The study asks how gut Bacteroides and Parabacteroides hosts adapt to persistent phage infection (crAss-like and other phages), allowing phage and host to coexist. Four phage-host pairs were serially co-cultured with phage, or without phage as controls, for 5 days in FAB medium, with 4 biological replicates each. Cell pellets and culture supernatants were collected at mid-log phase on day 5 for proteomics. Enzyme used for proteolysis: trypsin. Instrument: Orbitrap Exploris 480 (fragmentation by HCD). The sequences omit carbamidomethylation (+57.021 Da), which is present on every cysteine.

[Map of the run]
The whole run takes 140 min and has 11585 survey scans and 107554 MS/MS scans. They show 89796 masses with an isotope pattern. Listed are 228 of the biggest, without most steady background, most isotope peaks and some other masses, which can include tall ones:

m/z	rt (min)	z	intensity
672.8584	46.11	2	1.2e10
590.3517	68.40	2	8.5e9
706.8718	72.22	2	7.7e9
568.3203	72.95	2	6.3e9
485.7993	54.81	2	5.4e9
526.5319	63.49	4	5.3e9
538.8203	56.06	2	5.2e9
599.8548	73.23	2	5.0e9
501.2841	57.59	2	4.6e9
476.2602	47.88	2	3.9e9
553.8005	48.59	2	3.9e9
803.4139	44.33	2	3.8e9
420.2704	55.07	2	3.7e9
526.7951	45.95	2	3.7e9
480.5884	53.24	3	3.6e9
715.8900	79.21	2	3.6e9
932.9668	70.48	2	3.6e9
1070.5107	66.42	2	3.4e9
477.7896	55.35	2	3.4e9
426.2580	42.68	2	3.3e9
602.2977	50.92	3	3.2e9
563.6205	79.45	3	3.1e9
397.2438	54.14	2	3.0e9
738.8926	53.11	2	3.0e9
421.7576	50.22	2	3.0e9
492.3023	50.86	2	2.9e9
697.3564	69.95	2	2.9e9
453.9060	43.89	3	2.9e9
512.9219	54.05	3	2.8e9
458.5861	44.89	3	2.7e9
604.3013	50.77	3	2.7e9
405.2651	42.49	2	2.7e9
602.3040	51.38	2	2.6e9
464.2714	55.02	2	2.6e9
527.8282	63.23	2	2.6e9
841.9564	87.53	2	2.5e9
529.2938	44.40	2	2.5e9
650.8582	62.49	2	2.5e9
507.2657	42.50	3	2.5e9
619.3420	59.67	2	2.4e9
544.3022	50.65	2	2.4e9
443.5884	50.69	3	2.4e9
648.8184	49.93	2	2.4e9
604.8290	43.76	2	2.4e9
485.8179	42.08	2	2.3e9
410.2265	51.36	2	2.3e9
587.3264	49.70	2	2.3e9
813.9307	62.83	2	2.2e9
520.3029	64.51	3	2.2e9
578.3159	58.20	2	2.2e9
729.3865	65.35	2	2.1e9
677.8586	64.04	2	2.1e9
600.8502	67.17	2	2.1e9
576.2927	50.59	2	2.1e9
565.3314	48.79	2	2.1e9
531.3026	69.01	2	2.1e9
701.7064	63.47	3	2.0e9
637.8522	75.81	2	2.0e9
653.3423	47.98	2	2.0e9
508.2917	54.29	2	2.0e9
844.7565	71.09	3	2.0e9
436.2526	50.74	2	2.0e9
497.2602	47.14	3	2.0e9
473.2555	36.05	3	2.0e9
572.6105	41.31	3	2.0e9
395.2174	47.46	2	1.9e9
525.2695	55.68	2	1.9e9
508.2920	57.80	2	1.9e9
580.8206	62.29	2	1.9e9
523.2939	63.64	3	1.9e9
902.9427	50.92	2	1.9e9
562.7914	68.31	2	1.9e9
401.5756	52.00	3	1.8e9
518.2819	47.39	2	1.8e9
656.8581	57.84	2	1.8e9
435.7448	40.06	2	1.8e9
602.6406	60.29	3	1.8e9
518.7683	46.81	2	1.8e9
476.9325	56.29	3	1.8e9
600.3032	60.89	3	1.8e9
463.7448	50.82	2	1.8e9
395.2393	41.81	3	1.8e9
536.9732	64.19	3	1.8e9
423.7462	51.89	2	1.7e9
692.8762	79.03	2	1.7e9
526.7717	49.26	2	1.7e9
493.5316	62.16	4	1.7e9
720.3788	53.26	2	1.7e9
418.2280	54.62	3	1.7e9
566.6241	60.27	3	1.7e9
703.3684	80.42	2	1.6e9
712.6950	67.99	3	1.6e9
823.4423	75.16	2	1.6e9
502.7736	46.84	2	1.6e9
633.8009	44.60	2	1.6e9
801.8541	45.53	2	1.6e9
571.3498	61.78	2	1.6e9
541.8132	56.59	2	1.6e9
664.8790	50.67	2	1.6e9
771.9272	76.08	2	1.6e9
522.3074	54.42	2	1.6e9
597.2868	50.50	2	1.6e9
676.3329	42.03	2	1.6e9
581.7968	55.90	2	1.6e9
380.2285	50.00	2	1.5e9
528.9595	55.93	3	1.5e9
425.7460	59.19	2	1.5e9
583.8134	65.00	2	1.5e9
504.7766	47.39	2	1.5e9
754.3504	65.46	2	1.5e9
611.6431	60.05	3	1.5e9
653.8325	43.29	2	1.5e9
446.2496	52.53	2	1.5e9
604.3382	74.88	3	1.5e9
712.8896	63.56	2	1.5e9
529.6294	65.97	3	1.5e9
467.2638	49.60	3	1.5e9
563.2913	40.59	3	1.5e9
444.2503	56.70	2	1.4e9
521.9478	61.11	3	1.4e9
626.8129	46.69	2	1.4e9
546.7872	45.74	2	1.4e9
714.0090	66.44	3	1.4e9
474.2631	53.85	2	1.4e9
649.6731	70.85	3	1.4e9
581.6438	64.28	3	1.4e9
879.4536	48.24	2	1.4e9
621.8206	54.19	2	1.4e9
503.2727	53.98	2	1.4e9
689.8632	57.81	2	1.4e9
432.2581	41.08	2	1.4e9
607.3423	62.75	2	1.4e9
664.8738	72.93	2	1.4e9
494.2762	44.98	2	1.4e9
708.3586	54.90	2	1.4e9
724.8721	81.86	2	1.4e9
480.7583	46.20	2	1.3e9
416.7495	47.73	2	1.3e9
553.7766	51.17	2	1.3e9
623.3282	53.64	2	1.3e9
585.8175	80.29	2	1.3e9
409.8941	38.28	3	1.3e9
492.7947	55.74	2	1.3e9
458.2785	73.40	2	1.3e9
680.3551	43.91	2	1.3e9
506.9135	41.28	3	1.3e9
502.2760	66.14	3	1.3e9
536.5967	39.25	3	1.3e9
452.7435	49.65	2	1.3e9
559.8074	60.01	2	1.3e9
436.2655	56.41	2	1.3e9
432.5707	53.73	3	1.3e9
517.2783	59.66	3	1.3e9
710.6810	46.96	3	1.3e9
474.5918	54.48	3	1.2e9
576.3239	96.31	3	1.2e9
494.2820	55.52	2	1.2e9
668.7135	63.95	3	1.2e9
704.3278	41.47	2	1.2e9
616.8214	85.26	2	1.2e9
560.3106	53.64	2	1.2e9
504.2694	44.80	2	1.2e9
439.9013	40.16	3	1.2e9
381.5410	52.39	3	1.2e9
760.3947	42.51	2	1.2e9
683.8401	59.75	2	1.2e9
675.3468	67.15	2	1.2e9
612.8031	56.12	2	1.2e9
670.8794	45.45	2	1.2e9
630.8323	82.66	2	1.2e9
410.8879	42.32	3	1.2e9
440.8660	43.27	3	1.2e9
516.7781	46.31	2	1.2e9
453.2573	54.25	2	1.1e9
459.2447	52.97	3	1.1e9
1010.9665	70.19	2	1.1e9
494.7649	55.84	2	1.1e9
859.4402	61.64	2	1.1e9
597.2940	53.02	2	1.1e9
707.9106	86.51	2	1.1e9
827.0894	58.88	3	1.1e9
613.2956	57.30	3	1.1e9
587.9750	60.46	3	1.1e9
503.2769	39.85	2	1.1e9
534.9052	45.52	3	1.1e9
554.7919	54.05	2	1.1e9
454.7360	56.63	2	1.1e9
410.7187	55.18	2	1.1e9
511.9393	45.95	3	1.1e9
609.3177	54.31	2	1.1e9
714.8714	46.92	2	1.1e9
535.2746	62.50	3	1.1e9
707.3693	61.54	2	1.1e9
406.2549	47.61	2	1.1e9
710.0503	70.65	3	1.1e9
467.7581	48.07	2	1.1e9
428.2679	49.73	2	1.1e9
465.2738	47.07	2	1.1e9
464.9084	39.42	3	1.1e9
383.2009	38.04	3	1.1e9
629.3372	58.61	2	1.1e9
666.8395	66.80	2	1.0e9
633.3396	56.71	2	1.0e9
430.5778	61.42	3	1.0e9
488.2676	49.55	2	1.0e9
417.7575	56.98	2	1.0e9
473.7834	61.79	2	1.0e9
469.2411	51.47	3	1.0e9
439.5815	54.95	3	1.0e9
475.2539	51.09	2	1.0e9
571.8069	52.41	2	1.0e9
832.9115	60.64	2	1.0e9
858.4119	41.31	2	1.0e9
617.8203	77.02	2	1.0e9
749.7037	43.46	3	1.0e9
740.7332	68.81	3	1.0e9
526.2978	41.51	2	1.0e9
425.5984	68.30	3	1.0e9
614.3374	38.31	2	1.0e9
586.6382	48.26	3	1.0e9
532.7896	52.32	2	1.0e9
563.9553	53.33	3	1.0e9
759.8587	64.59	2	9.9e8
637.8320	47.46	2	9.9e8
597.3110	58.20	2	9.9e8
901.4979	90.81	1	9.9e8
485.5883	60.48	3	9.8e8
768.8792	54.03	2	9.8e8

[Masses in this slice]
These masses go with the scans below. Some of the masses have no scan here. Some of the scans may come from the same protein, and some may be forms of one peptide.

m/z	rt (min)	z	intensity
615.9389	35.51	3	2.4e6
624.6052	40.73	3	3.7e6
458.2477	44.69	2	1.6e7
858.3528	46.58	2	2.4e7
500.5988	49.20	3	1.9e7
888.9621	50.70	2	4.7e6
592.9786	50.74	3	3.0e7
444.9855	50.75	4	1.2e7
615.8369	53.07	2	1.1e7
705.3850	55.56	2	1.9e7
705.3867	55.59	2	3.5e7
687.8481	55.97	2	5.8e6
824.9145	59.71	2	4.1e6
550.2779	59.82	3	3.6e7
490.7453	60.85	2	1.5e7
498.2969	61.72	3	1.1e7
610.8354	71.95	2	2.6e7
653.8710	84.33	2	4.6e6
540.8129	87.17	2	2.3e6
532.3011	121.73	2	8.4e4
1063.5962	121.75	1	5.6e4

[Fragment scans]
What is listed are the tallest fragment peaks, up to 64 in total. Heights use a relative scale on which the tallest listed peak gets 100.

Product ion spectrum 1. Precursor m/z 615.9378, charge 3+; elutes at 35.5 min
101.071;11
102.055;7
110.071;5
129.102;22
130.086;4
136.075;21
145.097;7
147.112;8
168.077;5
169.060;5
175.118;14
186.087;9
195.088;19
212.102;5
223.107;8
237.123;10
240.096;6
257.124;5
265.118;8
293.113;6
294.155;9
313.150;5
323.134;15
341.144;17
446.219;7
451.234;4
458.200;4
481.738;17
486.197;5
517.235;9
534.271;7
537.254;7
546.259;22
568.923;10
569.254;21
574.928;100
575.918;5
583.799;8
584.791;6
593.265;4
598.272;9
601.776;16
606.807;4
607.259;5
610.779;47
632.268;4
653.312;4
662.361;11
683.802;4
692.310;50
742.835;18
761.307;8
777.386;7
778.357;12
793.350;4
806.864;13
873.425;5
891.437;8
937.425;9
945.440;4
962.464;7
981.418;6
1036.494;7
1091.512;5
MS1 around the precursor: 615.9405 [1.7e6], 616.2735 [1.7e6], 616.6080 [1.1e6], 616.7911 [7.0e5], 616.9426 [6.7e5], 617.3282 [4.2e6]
Fragment assignments: no ion series assigned
Candidates, best first: no peptide assigned

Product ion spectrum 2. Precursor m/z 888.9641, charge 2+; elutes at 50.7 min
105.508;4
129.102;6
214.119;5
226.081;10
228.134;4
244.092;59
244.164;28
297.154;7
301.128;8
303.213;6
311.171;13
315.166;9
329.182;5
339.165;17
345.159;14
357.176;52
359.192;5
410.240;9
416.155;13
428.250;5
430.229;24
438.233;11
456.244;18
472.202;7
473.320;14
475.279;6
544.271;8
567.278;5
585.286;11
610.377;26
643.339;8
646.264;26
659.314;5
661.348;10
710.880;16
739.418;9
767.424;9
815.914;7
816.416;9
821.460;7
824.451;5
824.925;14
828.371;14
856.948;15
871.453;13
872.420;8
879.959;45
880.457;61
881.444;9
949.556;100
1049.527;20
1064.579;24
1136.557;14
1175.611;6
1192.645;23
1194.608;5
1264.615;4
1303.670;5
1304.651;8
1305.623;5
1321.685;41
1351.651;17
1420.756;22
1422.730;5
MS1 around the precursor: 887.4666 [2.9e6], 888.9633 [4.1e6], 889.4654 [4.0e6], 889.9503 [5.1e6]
Fragment assignments:
y2 +RK	303.213
y4 +GI	473.320
y5 +H	610.377
y6 +E	739.418
y8 +PL	949.556
y8 2+	475.279
y9 +D	1064.579
y10 +Q	1192.645
y11 +E	1321.685
y11 2+	661.348
y12 +V	1420.756
y12 2+	710.880
y13 2+ +I	767.424
y14 2+ +N	824.451
b2 +EN	244.092
b3 +I	357.176
b4 +V	456.244
b5 +E	585.286
b7 +QD	828.371
b14 2+	815.914
y1-H2O	129.102
y10-NH3	1175.611
y11-H2O	1303.670
y11-NH3	1304.651
b2-H2O	226.081
b3-H2O	339.165
b4-H2O	438.233
b5-H2O	567.278
a3	329.182
p-H2O 2+	879.959
p-NH3 2+	880.457
int NI	228.134
int VEQD	472.202
b14 2+ iso1	816.416
Candidates, best first:
- ENIVEQDPLEHGIRK: 0.99
From: 3-dehydroquinate synthase (aroB, A0A415NCG9, Bacteroides intestinalis)
Likely interfering peptide: VNTISQSPTMTTAGSGVK/2 at m/z 889.95, with b2 214.119, b3 315.166, b4 428.250, b6 643.339, y11 1049.527, y12 1136.557, y13 1264.615, y14 1351.651

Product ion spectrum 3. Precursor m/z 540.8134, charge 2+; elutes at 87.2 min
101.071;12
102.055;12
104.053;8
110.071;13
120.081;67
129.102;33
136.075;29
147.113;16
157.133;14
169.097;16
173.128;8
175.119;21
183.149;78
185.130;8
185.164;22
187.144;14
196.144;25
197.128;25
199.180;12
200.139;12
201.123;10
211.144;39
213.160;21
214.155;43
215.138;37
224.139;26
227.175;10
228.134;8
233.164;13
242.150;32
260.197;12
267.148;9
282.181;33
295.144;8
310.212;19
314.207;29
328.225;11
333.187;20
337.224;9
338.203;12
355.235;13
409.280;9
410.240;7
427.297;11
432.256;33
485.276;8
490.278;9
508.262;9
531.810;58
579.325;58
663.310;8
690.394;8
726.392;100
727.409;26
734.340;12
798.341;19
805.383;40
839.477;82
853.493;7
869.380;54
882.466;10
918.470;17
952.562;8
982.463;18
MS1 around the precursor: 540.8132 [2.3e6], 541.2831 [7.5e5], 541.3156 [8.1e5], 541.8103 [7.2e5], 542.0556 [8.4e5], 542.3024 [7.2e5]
Fragment assignments:
y1 +R	175.119
y3 +TG	333.187
y4 +V	432.256
y5 +F	579.325
y6 +F	726.392
y7 +I	839.477
y8 +L	952.562
b2 +QL	242.150
b3 +I	355.235
b2-H2O	224.139
b3-H2O	337.224
b3-NH3	338.203
b4-NH3	485.276
a1	101.071
a2	214.155
p-H2O 2+	531.810
int VT-CO	173.128
int LI-CO	199.180
int VT	201.123
int LI	227.175
int FF-CO	267.148
int FF	295.144
F immonium	120.081
Candidates, best first:
- QLIFFVTGR: 0.99
From: 6-phosphogluconolactonase (pgl, A0A412XQY8, Bacteroides intestinalis)

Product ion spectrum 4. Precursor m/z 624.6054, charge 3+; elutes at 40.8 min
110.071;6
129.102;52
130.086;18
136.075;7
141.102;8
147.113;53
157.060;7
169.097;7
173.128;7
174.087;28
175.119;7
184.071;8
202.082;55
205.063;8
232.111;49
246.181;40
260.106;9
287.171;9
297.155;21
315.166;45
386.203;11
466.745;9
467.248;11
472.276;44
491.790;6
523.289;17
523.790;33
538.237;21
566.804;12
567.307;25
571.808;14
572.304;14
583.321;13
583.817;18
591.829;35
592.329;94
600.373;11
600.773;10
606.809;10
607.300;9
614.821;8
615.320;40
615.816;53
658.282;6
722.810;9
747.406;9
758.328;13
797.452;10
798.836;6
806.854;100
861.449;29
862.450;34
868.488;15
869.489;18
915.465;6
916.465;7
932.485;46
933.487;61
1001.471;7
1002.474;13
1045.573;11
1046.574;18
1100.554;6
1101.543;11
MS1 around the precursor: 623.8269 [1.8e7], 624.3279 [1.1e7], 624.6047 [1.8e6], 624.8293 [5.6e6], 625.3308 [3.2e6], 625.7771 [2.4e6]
Fragment assignments:
y1 +R	175.119
y10 2+	600.773
y11 2+ +D	658.282
y12 2+ +E	722.810
y13 2+ +A	758.328
y14 2+ +P	806.854
y14 3+	538.237
b2 +CV	260.106
a2	232.111
Y immonium	136.075
Candidates, best first:
- CVPAEDSESNYGTMRR: 0.90
From: 6-phosphogluconolactonase (pgl, A0A412XQY8, Bacteroides intestinalis)
Likely interfering peptide: NSLANM[+15.9949]KPEVK/2 at m/z 623.83, with y1 147.113, b2 202.082, y2 246.181, b3 315.166, b4 386.203, y4 472.276, y5 600.373, y6 747.406, y7 861.449, y8 932.485, b9 1001.471, y9 1045.573

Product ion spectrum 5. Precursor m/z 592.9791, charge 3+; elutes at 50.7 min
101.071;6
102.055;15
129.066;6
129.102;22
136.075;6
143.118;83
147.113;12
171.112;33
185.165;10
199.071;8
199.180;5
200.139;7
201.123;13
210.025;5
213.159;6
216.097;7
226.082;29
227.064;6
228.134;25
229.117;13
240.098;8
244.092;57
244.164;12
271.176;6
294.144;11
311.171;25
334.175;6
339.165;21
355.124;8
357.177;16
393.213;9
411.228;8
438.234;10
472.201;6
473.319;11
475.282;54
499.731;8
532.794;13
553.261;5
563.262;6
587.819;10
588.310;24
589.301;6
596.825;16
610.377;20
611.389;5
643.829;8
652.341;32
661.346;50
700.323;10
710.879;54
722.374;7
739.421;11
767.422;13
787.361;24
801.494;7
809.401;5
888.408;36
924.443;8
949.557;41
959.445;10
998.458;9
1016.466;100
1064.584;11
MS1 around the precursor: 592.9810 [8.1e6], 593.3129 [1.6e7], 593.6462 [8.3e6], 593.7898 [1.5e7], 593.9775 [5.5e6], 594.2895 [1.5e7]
The same neutral mass as scan 2, at another charge and at about the same time. Recurring here: scan 2's y5, y6, y8, y8 2+, y9, y11 2+, y12 2+ and y13 2+.
Fragment assignments:
y1 +K	147.113
y4 +GIR	473.319
y5 +H	610.377
y6 +E	739.421
y8 +PL	949.557
y8 2+	475.282
y9 +D	1064.584
y9 2+	532.794
y10 2+ +Q	596.825
y11 2+ +E	661.346
y12 2+ +V	710.879
y13 2+ +I	767.422
b2 +EN	244.092
b3 +I	357.177
y1-H2O	129.102
y3-NH3 2+	200.139
y10-H2O 2+	587.819
y10-NH3 2+	588.310
y11-H2O 2+	652.341
b2-H2O	226.082
b2-NH3	227.064
b3-H2O	339.165
b4-H2O	438.234
a1	102.055
a2	216.097
int IV-CO	185.165
int VE-CO	201.123
int IV	213.159
int VE	229.117
int VEQD	472.201
Q immonium	101.071
Candidates, best first:
- ENIVEQDPLEHGIRK: 0.99
From: 3-dehydroquinate synthase (aroB, A0A415NCG9, Bacteroides intestinalis)
Likely interfering peptide: AVGATSFDQYK/2 at m/z 593.79, with b2 171.112, b3 228.134, y4 553.261, y6 787.361, y7 888.408, y8 959.445, y9 1016.466

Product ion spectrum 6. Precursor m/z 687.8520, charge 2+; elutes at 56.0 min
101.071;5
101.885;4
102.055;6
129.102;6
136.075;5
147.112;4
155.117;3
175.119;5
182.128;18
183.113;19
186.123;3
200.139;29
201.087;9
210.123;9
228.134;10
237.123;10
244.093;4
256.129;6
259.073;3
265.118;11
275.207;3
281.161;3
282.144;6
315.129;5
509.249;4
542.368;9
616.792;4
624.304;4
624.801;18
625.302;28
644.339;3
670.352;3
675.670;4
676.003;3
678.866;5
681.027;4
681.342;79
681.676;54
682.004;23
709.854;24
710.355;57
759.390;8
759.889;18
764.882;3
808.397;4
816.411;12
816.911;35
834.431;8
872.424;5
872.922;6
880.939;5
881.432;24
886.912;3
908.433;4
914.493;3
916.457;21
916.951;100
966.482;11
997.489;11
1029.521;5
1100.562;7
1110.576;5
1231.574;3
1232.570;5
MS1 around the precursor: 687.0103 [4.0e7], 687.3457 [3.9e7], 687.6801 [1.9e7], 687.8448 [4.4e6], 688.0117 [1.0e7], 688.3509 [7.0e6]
Fragment assignments:
y1 +R	175.119
y8	834.431
y9 +Y	997.489
y10 +I	1110.576
b2 +TY	265.118
b8-H2O	881.432
a2	237.123
E immonium	102.055
Y immonium	136.075
Candidates, best first:
- TYIYSTAVETAR: 0.90
From: 6-phosphogluconolactonase (pgl, A0A412XQY8, Bacteroides intestinalis)

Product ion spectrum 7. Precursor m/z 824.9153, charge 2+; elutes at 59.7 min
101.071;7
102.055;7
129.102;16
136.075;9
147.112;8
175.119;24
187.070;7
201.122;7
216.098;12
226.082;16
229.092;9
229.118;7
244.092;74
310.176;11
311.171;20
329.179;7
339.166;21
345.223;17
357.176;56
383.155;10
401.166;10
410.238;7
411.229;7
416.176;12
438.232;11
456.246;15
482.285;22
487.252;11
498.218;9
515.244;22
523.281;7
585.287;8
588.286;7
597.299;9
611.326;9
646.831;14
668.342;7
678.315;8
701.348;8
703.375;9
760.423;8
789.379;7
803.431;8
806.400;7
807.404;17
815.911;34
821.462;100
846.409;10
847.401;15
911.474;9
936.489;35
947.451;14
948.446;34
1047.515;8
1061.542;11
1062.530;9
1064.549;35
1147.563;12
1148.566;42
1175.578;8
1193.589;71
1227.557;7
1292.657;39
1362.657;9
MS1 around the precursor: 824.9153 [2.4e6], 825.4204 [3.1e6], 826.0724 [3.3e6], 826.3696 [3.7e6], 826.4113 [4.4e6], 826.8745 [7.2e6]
Relative to scan 2, this peptide measures about 128.10 Da lighter. Shared peaks include scan 2's b2, b3, b4 and b5. Moved by the same mass: that scan's y2 to 175.119 (y1 here), y4 to 345.223 (y3 here), y5 to 482.285 (y4 here), y6 to 611.326 (y5 here), y8 to 821.462 (y7 here).
Fragment assignments:
y1 +R	175.119
y3 +GI	345.223
y4 +H	482.285
y5 +E	611.326
y7 +PL	821.462
y8 +D	936.489
y9 +Q	1064.549
y10 +E	1193.589
y10 2+	597.299
y11 +V	1292.657
y11 2+	646.831
y12 2+ +I	703.375
b2 +EN	244.092
b3 +I	357.176
b4 +V	456.246
b5 +E	585.287
y9-NH3	1047.515
y10-H2O	1175.578
b2-H2O	226.082
b3-H2O	339.166
b4-H2O	438.232
a1	102.055
a2	216.098
a3	329.179
p-H2O 2+	815.911
int VE-CO	201.122
int VE	229.118
Q immonium	101.071
Candidates, best first:
- ENIVEQDPLEHGIR: 0.99
From: 3-dehydroquinate synthase (aroB, A0A415NCG9, Bacteroides intestinalis)

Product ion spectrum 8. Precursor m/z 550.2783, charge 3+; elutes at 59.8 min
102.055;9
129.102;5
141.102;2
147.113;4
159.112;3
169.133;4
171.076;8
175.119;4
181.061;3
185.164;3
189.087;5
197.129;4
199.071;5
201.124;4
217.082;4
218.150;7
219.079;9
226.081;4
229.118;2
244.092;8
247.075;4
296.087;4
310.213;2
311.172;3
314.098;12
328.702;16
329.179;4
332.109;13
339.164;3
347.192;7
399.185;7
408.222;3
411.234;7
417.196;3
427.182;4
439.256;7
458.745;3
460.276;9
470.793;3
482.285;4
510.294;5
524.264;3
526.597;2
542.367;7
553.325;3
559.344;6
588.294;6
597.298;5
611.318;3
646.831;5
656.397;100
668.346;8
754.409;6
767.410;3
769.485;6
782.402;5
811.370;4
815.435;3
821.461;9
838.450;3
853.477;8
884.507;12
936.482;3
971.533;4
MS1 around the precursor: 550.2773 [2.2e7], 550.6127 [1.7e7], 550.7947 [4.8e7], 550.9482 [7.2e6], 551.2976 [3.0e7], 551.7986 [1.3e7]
The same neutral mass as scan 7, at another charge and at about the same time. Shared peaks include scan 7's b2, y1, y4, y7, y8, y10 2+ and y11 2+.
Fragment assignments:
y1 +R	175.119
y4 +HGI	482.285
y7 +PLE	821.461
y7 2+	411.234
y8 +D	936.482
y10 2+ +EQ	597.298
y11 2+ +V	646.831
b2 +EN	244.092
y9-NH3 2+	524.264
y10-H2O 2+	588.294
b2-H2O	226.081
b3-H2O	339.164
a1	102.055
a3	329.179
Candidates, best first:
- ENIVEQDPLEHGIR: 0.99
From: 3-dehydroquinate synthase (aroB, A0A415NCG9, Bacteroides intestinalis)
Likely interfering peptide: ESDLPVIEAK/2 at m/z 550.79, with y1 147.113, b2 217.082, y2 218.150, b3 332.109, y3 347.192, y4 460.276, y5 559.344, y6 656.397, y7 769.485, y8 884.507, y9 971.533

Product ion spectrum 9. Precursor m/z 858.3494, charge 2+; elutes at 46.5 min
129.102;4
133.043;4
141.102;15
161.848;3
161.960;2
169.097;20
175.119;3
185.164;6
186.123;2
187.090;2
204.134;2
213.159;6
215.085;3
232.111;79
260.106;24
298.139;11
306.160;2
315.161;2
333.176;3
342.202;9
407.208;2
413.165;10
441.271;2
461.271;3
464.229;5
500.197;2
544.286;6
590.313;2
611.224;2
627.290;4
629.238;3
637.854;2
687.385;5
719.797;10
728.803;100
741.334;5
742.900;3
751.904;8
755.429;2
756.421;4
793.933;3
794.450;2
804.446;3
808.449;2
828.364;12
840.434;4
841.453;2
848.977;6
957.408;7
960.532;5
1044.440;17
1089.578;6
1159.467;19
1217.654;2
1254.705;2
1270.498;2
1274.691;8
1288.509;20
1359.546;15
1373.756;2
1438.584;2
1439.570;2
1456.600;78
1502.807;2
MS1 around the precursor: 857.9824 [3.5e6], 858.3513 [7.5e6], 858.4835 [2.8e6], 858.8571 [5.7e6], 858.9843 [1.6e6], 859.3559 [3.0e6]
Compared with scan 4, this peptide measures about 156.11 Da lighter. Shared peaks include scan 4's b2 and y1. Moved by the same mass, divided by the ion's charge: scan 4's y14 2+ to 728.803 (y13 2+ here).
Fragment assignments:
y1 +R	175.119
y2 +M	306.160
y3 +T	407.208
y4 +G	464.229
y5 +Y	627.290
y6 +N	741.334
y7 +S	828.364
y8 +E	957.408
y9 +S	1044.440
y10 +D	1159.467
y11 +E	1288.509
y12 +A	1359.546
y13 +P	1456.600
y13 2+	728.803
b2 +CV	260.106
y11-H2O	1270.498
y13-H2O	1438.584
y13-NH3	1439.570
y13-H2O 2+	719.797
a1	133.043
a2	232.111
int PA-CO	141.102
int PA	169.097
int PAE	298.139
int PAED	413.165
int PAEDS	500.197
int PAEDSE	629.238
Candidates, best first:
- CVPAEDSESNYGTMR: 0.99
From: 6-phosphogluconolactonase (pgl, A0A412XQY8, Bacteroides intestinalis)

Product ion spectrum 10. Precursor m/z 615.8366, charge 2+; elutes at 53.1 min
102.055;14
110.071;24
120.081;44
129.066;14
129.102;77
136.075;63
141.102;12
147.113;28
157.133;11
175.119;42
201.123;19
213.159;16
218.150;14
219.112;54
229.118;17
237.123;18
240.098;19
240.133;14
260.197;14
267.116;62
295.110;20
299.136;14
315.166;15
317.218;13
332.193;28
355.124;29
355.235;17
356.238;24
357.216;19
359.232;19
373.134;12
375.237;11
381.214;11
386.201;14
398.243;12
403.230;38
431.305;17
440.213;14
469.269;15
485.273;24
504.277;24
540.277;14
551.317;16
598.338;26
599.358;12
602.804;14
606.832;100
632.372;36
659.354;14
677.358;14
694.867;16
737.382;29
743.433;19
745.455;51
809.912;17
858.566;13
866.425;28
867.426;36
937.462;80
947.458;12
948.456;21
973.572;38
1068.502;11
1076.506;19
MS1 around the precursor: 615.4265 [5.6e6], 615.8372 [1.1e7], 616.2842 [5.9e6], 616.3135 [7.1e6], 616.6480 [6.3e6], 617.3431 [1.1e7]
Fragment assignments:
y1 +R	175.119
y3 +VT	375.237
y4 +E	504.277
y5 +K	632.372
y6 +L	745.455
y8 +DI	973.572
y9 2+ +Q	551.317
b3 +EQD	373.134
b2-H2O	240.098
b3-H2O	355.124
a1	102.055
p-H2O 2+	606.832
Candidates, best first:
- EQDILKEVTR: 0.99
From: Hypoxanthine phosphoribosyltransferase (hpt, A0A412PAZ2, Bacteroides intestinalis)
Likely interfering peptide: YMAEGAVEYAK/2 at m/z 616.28, with y1 147.113, y2 218.150, b2 295.110, y3 381.214, y7 737.382, y8 866.425, y9 937.462, y10 1068.502

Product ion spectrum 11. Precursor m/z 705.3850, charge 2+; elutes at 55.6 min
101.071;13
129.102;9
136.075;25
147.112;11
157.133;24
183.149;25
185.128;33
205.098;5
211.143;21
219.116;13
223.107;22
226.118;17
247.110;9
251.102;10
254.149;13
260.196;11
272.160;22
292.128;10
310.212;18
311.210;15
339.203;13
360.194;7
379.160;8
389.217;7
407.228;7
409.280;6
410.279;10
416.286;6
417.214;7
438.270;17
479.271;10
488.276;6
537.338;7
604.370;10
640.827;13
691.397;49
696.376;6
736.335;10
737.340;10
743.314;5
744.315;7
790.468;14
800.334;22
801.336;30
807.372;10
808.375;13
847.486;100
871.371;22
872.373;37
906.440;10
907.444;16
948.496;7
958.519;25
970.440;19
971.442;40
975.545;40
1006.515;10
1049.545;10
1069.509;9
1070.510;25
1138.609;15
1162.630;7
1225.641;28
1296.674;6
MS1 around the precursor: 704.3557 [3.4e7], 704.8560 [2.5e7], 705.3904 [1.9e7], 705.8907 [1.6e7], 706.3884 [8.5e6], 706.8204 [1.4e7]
Fragment assignments:
y1 +K	147.112
y2 +I	260.196
y4 +GV	416.286
y6 +ST	604.370
y7 +S	691.397
y8 +V	790.468
y9 +G	847.486
y10 +Q	975.545
y10 2+	488.276
y11 +Y	1138.609
y12 +S	1225.641
y13 +A	1296.674
b2 +LA	185.128
b3 +S	272.160
y1-H2O	129.102
y10-NH3	958.519
y10-H2O 2+	479.271
b3-H2O	254.149
b4-H2O	417.214
a2	157.133
p-H2O 2+	696.376
int SY-CO	223.107
int SY	251.102
int YQ	292.128
int SYQ	379.160
Q immonium	101.071
Y immonium	136.075
Candidates, best first:
- LASYQGVSSTGVIK: 0.99
From: Hypoxanthine phosphoribosyltransferase (hpt, A0A412PAZ2, Bacteroides intestinalis)
Likely interfering peptide: GAPIVVAGGYGM[+15.9949]GSR/2 at m/z 704.35, with b3 226.118, b4 339.203, b5 438.270, b6 537.338, y7 743.314, y8 800.334, y9 871.371, y10 970.440, y11 1069.509

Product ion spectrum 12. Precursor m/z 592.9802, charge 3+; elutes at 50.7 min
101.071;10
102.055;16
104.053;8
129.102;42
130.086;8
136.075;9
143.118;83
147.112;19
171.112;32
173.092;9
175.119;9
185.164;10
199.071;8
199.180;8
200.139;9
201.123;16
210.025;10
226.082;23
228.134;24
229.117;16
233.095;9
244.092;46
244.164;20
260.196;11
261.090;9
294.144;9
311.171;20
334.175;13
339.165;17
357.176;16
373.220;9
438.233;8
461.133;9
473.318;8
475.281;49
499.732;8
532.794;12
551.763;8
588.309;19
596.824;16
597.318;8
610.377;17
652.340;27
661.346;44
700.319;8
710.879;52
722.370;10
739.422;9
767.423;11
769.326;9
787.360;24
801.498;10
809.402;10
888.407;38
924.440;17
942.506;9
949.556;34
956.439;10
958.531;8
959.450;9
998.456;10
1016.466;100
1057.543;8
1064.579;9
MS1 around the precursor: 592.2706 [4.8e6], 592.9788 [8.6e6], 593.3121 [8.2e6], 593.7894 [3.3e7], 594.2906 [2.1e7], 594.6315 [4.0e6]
The same precursor as scan 5 and at about the same time. Recurring here: scan 5's y8, y8 2+, y9, y9 2+, y10 2+, y11 2+, y12 2+ and y13 2+.
Fragment assignments:
y1 +K	147.112
y4 +GIR	473.318
y5 +H	610.377
y6 +E	739.422
y8 +PL	949.556
y8 2+	475.281
y9 +D	1064.579
y9 2+	532.794
y10 2+ +Q	596.824
y11 2+ +E	661.346
y12 2+ +V	710.879
y13 2+ +I	767.423
b2 +EN	244.092
b3 +I	357.176
y1-H2O	129.102
y1-NH3	130.086
y3-NH3 2+	200.139
y10-NH3 2+	588.309
y11-H2O 2+	652.340
b2-H2O	226.082
b3-H2O	339.165
b4-H2O	438.233
a1	102.055
Q immonium	101.071
Candidates, best first:
- ENIVEQDPLEHGIRK: 0.99
From: 3-dehydroquinate synthase (aroB, A0A415NCG9, Bacteroides intestinalis)
Likely interfering peptide: AVGATSFDQYK/2 at m/z 593.79, with b2 171.112, b3 228.134, y6 787.360, y7 888.407, y8 959.450, y9 1016.466

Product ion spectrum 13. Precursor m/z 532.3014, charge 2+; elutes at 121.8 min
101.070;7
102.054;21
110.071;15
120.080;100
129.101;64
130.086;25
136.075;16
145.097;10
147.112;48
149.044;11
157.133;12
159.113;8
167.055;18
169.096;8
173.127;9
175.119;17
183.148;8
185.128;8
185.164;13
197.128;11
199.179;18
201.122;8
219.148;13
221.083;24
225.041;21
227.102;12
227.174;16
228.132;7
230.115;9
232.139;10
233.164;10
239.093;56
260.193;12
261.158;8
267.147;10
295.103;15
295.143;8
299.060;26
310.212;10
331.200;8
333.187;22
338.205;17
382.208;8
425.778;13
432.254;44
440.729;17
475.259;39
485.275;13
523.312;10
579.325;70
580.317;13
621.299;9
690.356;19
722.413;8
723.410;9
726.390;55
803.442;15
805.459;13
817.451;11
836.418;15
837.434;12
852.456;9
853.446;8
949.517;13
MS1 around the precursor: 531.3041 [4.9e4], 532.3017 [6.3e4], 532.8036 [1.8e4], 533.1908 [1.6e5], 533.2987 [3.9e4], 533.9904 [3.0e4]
Relative to scan 3, the neutral mass is about 17.02 Da lighter. Shared peaks include that scan's y1, y3, y4, y5 and y6. Moved by the same mass: scan 3's b3 to 338.205.
Fragment assignments:
y1 +R	175.119
y2 +G	232.139
y3 +T	333.187
y4 +V	432.254
y5 +F	579.325
y6 +F	726.390
b3 +[-17.0265]-QLI	338.205
b4 +F	485.275
a2	197.128
a3	310.212
Q immonium	101.070
F immonium	120.080
Candidates, best first:
- [-17.0265]-QLIFFVTGR: 0.99
From: 6-phosphogluconolactonase (pgl, A0A412XQY8, Bacteroides intestinalis)

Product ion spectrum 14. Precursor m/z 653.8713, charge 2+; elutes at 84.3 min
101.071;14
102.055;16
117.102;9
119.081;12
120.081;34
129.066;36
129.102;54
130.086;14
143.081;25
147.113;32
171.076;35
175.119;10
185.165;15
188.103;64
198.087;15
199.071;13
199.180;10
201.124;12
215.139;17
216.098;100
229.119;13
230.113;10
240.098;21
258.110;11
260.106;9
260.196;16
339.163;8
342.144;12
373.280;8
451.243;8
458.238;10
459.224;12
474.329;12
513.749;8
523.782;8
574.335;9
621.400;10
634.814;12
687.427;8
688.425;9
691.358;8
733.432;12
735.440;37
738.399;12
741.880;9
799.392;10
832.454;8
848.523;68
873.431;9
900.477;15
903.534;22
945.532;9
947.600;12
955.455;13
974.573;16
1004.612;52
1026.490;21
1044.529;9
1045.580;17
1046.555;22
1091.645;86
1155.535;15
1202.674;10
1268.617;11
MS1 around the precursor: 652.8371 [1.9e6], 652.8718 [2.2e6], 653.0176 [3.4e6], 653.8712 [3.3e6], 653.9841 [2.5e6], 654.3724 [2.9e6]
Fragment assignments:
y1 +K	147.113
y2 +L	260.196
y3 +L	373.280
y4 +T	474.329
y5 +F	621.400
y6 +N	735.440
y7 +I	848.523
y8 +V	947.600
y9 +G	1004.612
y10 +S	1091.645
b2 +NT	216.098
b5 +SGV	459.224
y1-H2O	129.102
y1-NH3	130.086
b2-H2O	198.087
b2-NH3	199.071
b4-H2O	342.144
a2	188.103
int TL	215.139
F immonium	120.081
Candidates, best first:
- NTSGVINFTLLK: 0.99
From: 3-dehydroquinate synthase (aroB, A0A415NCG9, Bacteroides intestinalis)
Likely interfering peptide: TNFDTLLEAGCHFGHLK/3 at m/z 653.98, with y6 738.399, y8 955.455, y9 1026.490, y10 1155.535, y11 1268.617

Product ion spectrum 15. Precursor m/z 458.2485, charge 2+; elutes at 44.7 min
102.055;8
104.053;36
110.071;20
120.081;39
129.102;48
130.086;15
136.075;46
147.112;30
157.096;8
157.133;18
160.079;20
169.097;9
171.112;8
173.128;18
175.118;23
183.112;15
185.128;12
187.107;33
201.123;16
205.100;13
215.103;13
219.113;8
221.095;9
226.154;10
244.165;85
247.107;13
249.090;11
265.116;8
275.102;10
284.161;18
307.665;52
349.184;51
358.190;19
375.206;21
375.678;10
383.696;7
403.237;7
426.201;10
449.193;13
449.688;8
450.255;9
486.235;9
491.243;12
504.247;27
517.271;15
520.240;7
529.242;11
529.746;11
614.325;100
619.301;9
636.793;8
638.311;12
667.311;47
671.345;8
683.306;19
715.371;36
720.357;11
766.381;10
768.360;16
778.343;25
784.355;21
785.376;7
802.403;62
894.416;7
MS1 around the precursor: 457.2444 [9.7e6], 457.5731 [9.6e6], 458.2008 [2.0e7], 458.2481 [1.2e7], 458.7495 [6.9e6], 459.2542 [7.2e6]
Fragment assignments:
y1 +R	175.118
y4 +NID	517.271
y5 +P	614.325
y5 2+	307.665
y6 +T	715.371
y6 2+	358.190
y7 +S	802.403
b2 +IS	201.123
y6-H2O 2+	349.184
y7-NH3	785.376
b2-H2O	183.112
b3-H2O	284.161
a2	173.128
Candidates, best first:
- ISTPNIDR: 0.50
- LSTPNIDR: 0.50
The sequence fits with Ile and with Leu.
From: Arylsulfatase (atsA_7, A0A6N2X138, Bacteroides intestinalis)
Likely interfering peptide: M[+15.9949]TYEMPK/2 at m/z 458.20, with y1 147.112, y2 244.165, b2 249.090, y3 375.206, y4 504.247, y5 667.311, y6 768.360

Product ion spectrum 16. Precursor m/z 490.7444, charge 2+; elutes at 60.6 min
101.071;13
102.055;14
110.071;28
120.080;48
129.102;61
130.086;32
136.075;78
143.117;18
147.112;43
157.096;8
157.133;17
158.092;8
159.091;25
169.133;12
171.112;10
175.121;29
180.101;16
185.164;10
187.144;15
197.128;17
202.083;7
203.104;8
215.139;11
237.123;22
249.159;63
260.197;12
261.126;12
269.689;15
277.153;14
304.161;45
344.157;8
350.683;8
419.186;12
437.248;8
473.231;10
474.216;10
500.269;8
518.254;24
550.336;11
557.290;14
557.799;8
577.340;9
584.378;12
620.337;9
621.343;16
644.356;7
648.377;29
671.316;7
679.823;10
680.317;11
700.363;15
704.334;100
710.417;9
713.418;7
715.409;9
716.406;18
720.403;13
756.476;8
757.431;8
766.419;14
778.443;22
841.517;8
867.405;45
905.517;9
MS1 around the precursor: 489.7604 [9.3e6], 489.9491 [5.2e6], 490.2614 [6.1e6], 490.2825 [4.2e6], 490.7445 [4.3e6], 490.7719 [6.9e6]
Fragment assignments:
y1 +R	175.121
y2 +E	304.161
y3 +D	419.186
y4 +V	518.254
y5 +W	704.334
y6 +Y	867.405
b2 +IY	277.153
y1-NH3	158.092
y5-NH3 2+	344.157
a2	249.159
E immonium	102.055
Y immonium	136.075
W immonium	159.091
Candidates, best first:
- IYWVDER: 0.98
From: 6-phosphogluconolactonase (pgl, A0A412XQY8, Bacteroides intestinalis)

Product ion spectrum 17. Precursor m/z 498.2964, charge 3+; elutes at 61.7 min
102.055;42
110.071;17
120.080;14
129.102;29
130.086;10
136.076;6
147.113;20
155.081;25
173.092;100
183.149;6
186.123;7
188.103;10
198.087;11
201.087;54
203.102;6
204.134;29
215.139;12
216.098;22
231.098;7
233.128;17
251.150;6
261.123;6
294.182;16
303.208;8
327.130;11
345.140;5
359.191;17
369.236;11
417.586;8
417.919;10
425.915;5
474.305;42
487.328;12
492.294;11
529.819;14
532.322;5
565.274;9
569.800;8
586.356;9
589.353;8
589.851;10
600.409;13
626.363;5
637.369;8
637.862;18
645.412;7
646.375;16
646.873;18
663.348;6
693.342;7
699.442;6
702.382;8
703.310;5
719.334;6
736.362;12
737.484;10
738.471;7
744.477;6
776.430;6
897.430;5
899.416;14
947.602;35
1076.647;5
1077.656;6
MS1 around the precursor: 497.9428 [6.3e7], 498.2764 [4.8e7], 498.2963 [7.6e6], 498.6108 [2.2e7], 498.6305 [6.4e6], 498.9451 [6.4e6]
Fragment assignments:
y1 +K	147.113
y3 +PD	359.191
y5 +VK	586.356
y6 +L	699.442
y11 3+	417.586
y1-H2O	129.102
y1-NH3	130.086
b6-H2O	663.348
b7-H2O	776.430
a1	102.055
a2	215.139
p-H2O 3+	492.294
H immonium	110.071
y11 3+ iso1	417.919
Candidates, best first:
- EIHITSLLVKPDK: 0.90
From: Hypoxanthine phosphoribosyltransferase (hpt, A0A412PAZ2, Bacteroides intestinalis)

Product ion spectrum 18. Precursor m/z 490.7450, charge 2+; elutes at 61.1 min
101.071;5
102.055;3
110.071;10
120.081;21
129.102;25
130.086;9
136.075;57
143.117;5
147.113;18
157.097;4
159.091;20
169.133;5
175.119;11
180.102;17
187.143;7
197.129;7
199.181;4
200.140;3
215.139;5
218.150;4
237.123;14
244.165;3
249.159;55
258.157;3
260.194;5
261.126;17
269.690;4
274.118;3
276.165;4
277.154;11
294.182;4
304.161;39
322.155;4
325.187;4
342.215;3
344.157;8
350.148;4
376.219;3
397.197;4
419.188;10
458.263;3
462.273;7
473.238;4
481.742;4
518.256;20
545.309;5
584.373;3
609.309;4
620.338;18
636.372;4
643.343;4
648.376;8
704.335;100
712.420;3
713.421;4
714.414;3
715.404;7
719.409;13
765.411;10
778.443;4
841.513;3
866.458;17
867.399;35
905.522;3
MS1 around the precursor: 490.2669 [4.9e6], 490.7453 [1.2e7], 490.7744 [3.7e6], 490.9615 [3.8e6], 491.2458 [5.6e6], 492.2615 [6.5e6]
Same precursor as scan 16 and at about the same time. Recurring here: that scan's b2, y1, y2, y3, y4, y5 and y6.
Fragment assignments:
y1 +R	175.119
y2 +E	304.161
y3 +D	419.188
y4 +V	518.256
y5 +W	704.335
y6 +Y	867.399
b2 +IY	277.154
y5-NH3 2+	344.157
a2	249.159
p-H2O 2+	481.742
int YW-CO	322.155
int YW	350.148
E immonium	102.055
Y immonium	136.075
W immonium	159.091
Candidates, best first:
- IYWVDER: 0.98
From: 6-phosphogluconolactonase (pgl, A0A412XQY8, Bacteroides intestinalis)

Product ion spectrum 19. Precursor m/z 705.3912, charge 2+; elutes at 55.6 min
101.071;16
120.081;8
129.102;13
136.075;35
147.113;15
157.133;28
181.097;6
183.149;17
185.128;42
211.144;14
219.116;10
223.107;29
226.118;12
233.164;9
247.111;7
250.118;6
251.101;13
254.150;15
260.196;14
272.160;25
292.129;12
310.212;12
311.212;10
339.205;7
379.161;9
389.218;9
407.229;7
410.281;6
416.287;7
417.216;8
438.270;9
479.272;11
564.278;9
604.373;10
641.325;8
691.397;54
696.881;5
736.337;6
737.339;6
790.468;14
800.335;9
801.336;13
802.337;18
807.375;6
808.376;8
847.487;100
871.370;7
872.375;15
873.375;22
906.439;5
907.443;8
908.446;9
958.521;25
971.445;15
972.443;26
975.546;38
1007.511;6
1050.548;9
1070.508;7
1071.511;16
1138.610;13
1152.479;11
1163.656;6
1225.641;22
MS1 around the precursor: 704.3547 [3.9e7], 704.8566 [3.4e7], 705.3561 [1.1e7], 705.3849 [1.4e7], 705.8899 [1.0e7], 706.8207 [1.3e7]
Same precursor as scan 11 and at about the same time. The peaks in common include that scan's y2, y4, y7, y8, y9, y10, y11 and y12.
Fragment assignments:
y1 +K	147.113
y2 +I	260.196
y4 +GV	416.287
y7 +SST	691.397
y8 +V	790.468
y9 +G	847.487
y10 +Q	975.546
y11 +Y	1138.610
y12 +S	1225.641
b2 +LA	185.128
b3 +S	272.160
y1-H2O	129.102
y10-NH3	958.521
y10-H2O 2+	479.272
b3-H2O	254.150
b4-H2O	417.216
a2	157.133
int SY-CO	223.107
int SY	251.101
int YQ	292.129
int SYQ	379.161
Q immonium	101.071
Y immonium	136.075
Candidates, best first:
- LASYQGVSSTGVIK: 0.90
From: Hypoxanthine phosphoribosyltransferase (hpt, A0A412PAZ2, Bacteroides intestinalis)
Likely interfering peptide: GAPIVVAGGYGM[+15.9949]GSR/2 at m/z 704.35, with b3 226.118, b4 339.205, b5 438.270, y8 800.335, y9 871.370

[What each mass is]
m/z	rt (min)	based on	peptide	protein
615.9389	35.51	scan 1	unlabelled	-
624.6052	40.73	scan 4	CVPAEDSESNYGTMRR	pgl
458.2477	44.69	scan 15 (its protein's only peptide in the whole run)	ISTPNIDR (I or L uncertain)	Arylsulfatase (A0A6N2X138) (rests on one peptide)
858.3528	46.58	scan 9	CVPAEDSESNYGTMR	pgl
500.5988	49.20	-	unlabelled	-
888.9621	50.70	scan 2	ENIVEQDPLEHGIRK	aroB
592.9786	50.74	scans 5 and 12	ENIVEQDPLEHGIRK	aroB
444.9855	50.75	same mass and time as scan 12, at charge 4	ENIVEQDPLEHGIRK	aroB
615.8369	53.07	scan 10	EQDILKEVTR	hpt
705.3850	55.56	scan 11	LASYQGVSSTGVIK	hpt
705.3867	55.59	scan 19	LASYQGVSSTGVIK	hpt
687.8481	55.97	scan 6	TYIYSTAVETAR	pgl
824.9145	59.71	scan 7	ENIVEQDPLEHGIR	aroB
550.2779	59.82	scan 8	ENIVEQDPLEHGIR	aroB
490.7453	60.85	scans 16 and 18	IYWVDER	pgl
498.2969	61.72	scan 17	EIHITSLLVKPDK	hpt
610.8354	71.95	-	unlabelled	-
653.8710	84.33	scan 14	NTSGVINFTLLK	aroB
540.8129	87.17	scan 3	QLIFFVTGR	pgl
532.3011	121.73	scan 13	[-17.0265]-QLIFFVTGR	pgl
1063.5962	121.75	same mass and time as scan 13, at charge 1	[-17.0265]-QLIFFVTGR	pgl

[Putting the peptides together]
- Scans 2, 5, 7, 8, 12 and 14: 3 peptides of 3-dehydroquinate synthase (aroB, A0A415NCG9, Bacteroides intestinalis). These scans cover residues 214-228 and 313-324 of its 351 residues.
- Scans 3, 4, 6, 9, 13, 16 and 18: 5 peptides of 6-phosphogluconolactonase (pgl, A0A412XQY8, Bacteroides intestinalis). These scans cover residues 3-14, 64-86 and 187-195 of its 233 residues.
- Scans 10, 11, 17 and 19: 3 peptides of Hypoxanthine phosphoribosyltransferase (hpt, A0A412PAZ2, Bacteroides intestinalis). These scans cover residues 17-26, 71-84 and 125-137 of its 178 residues.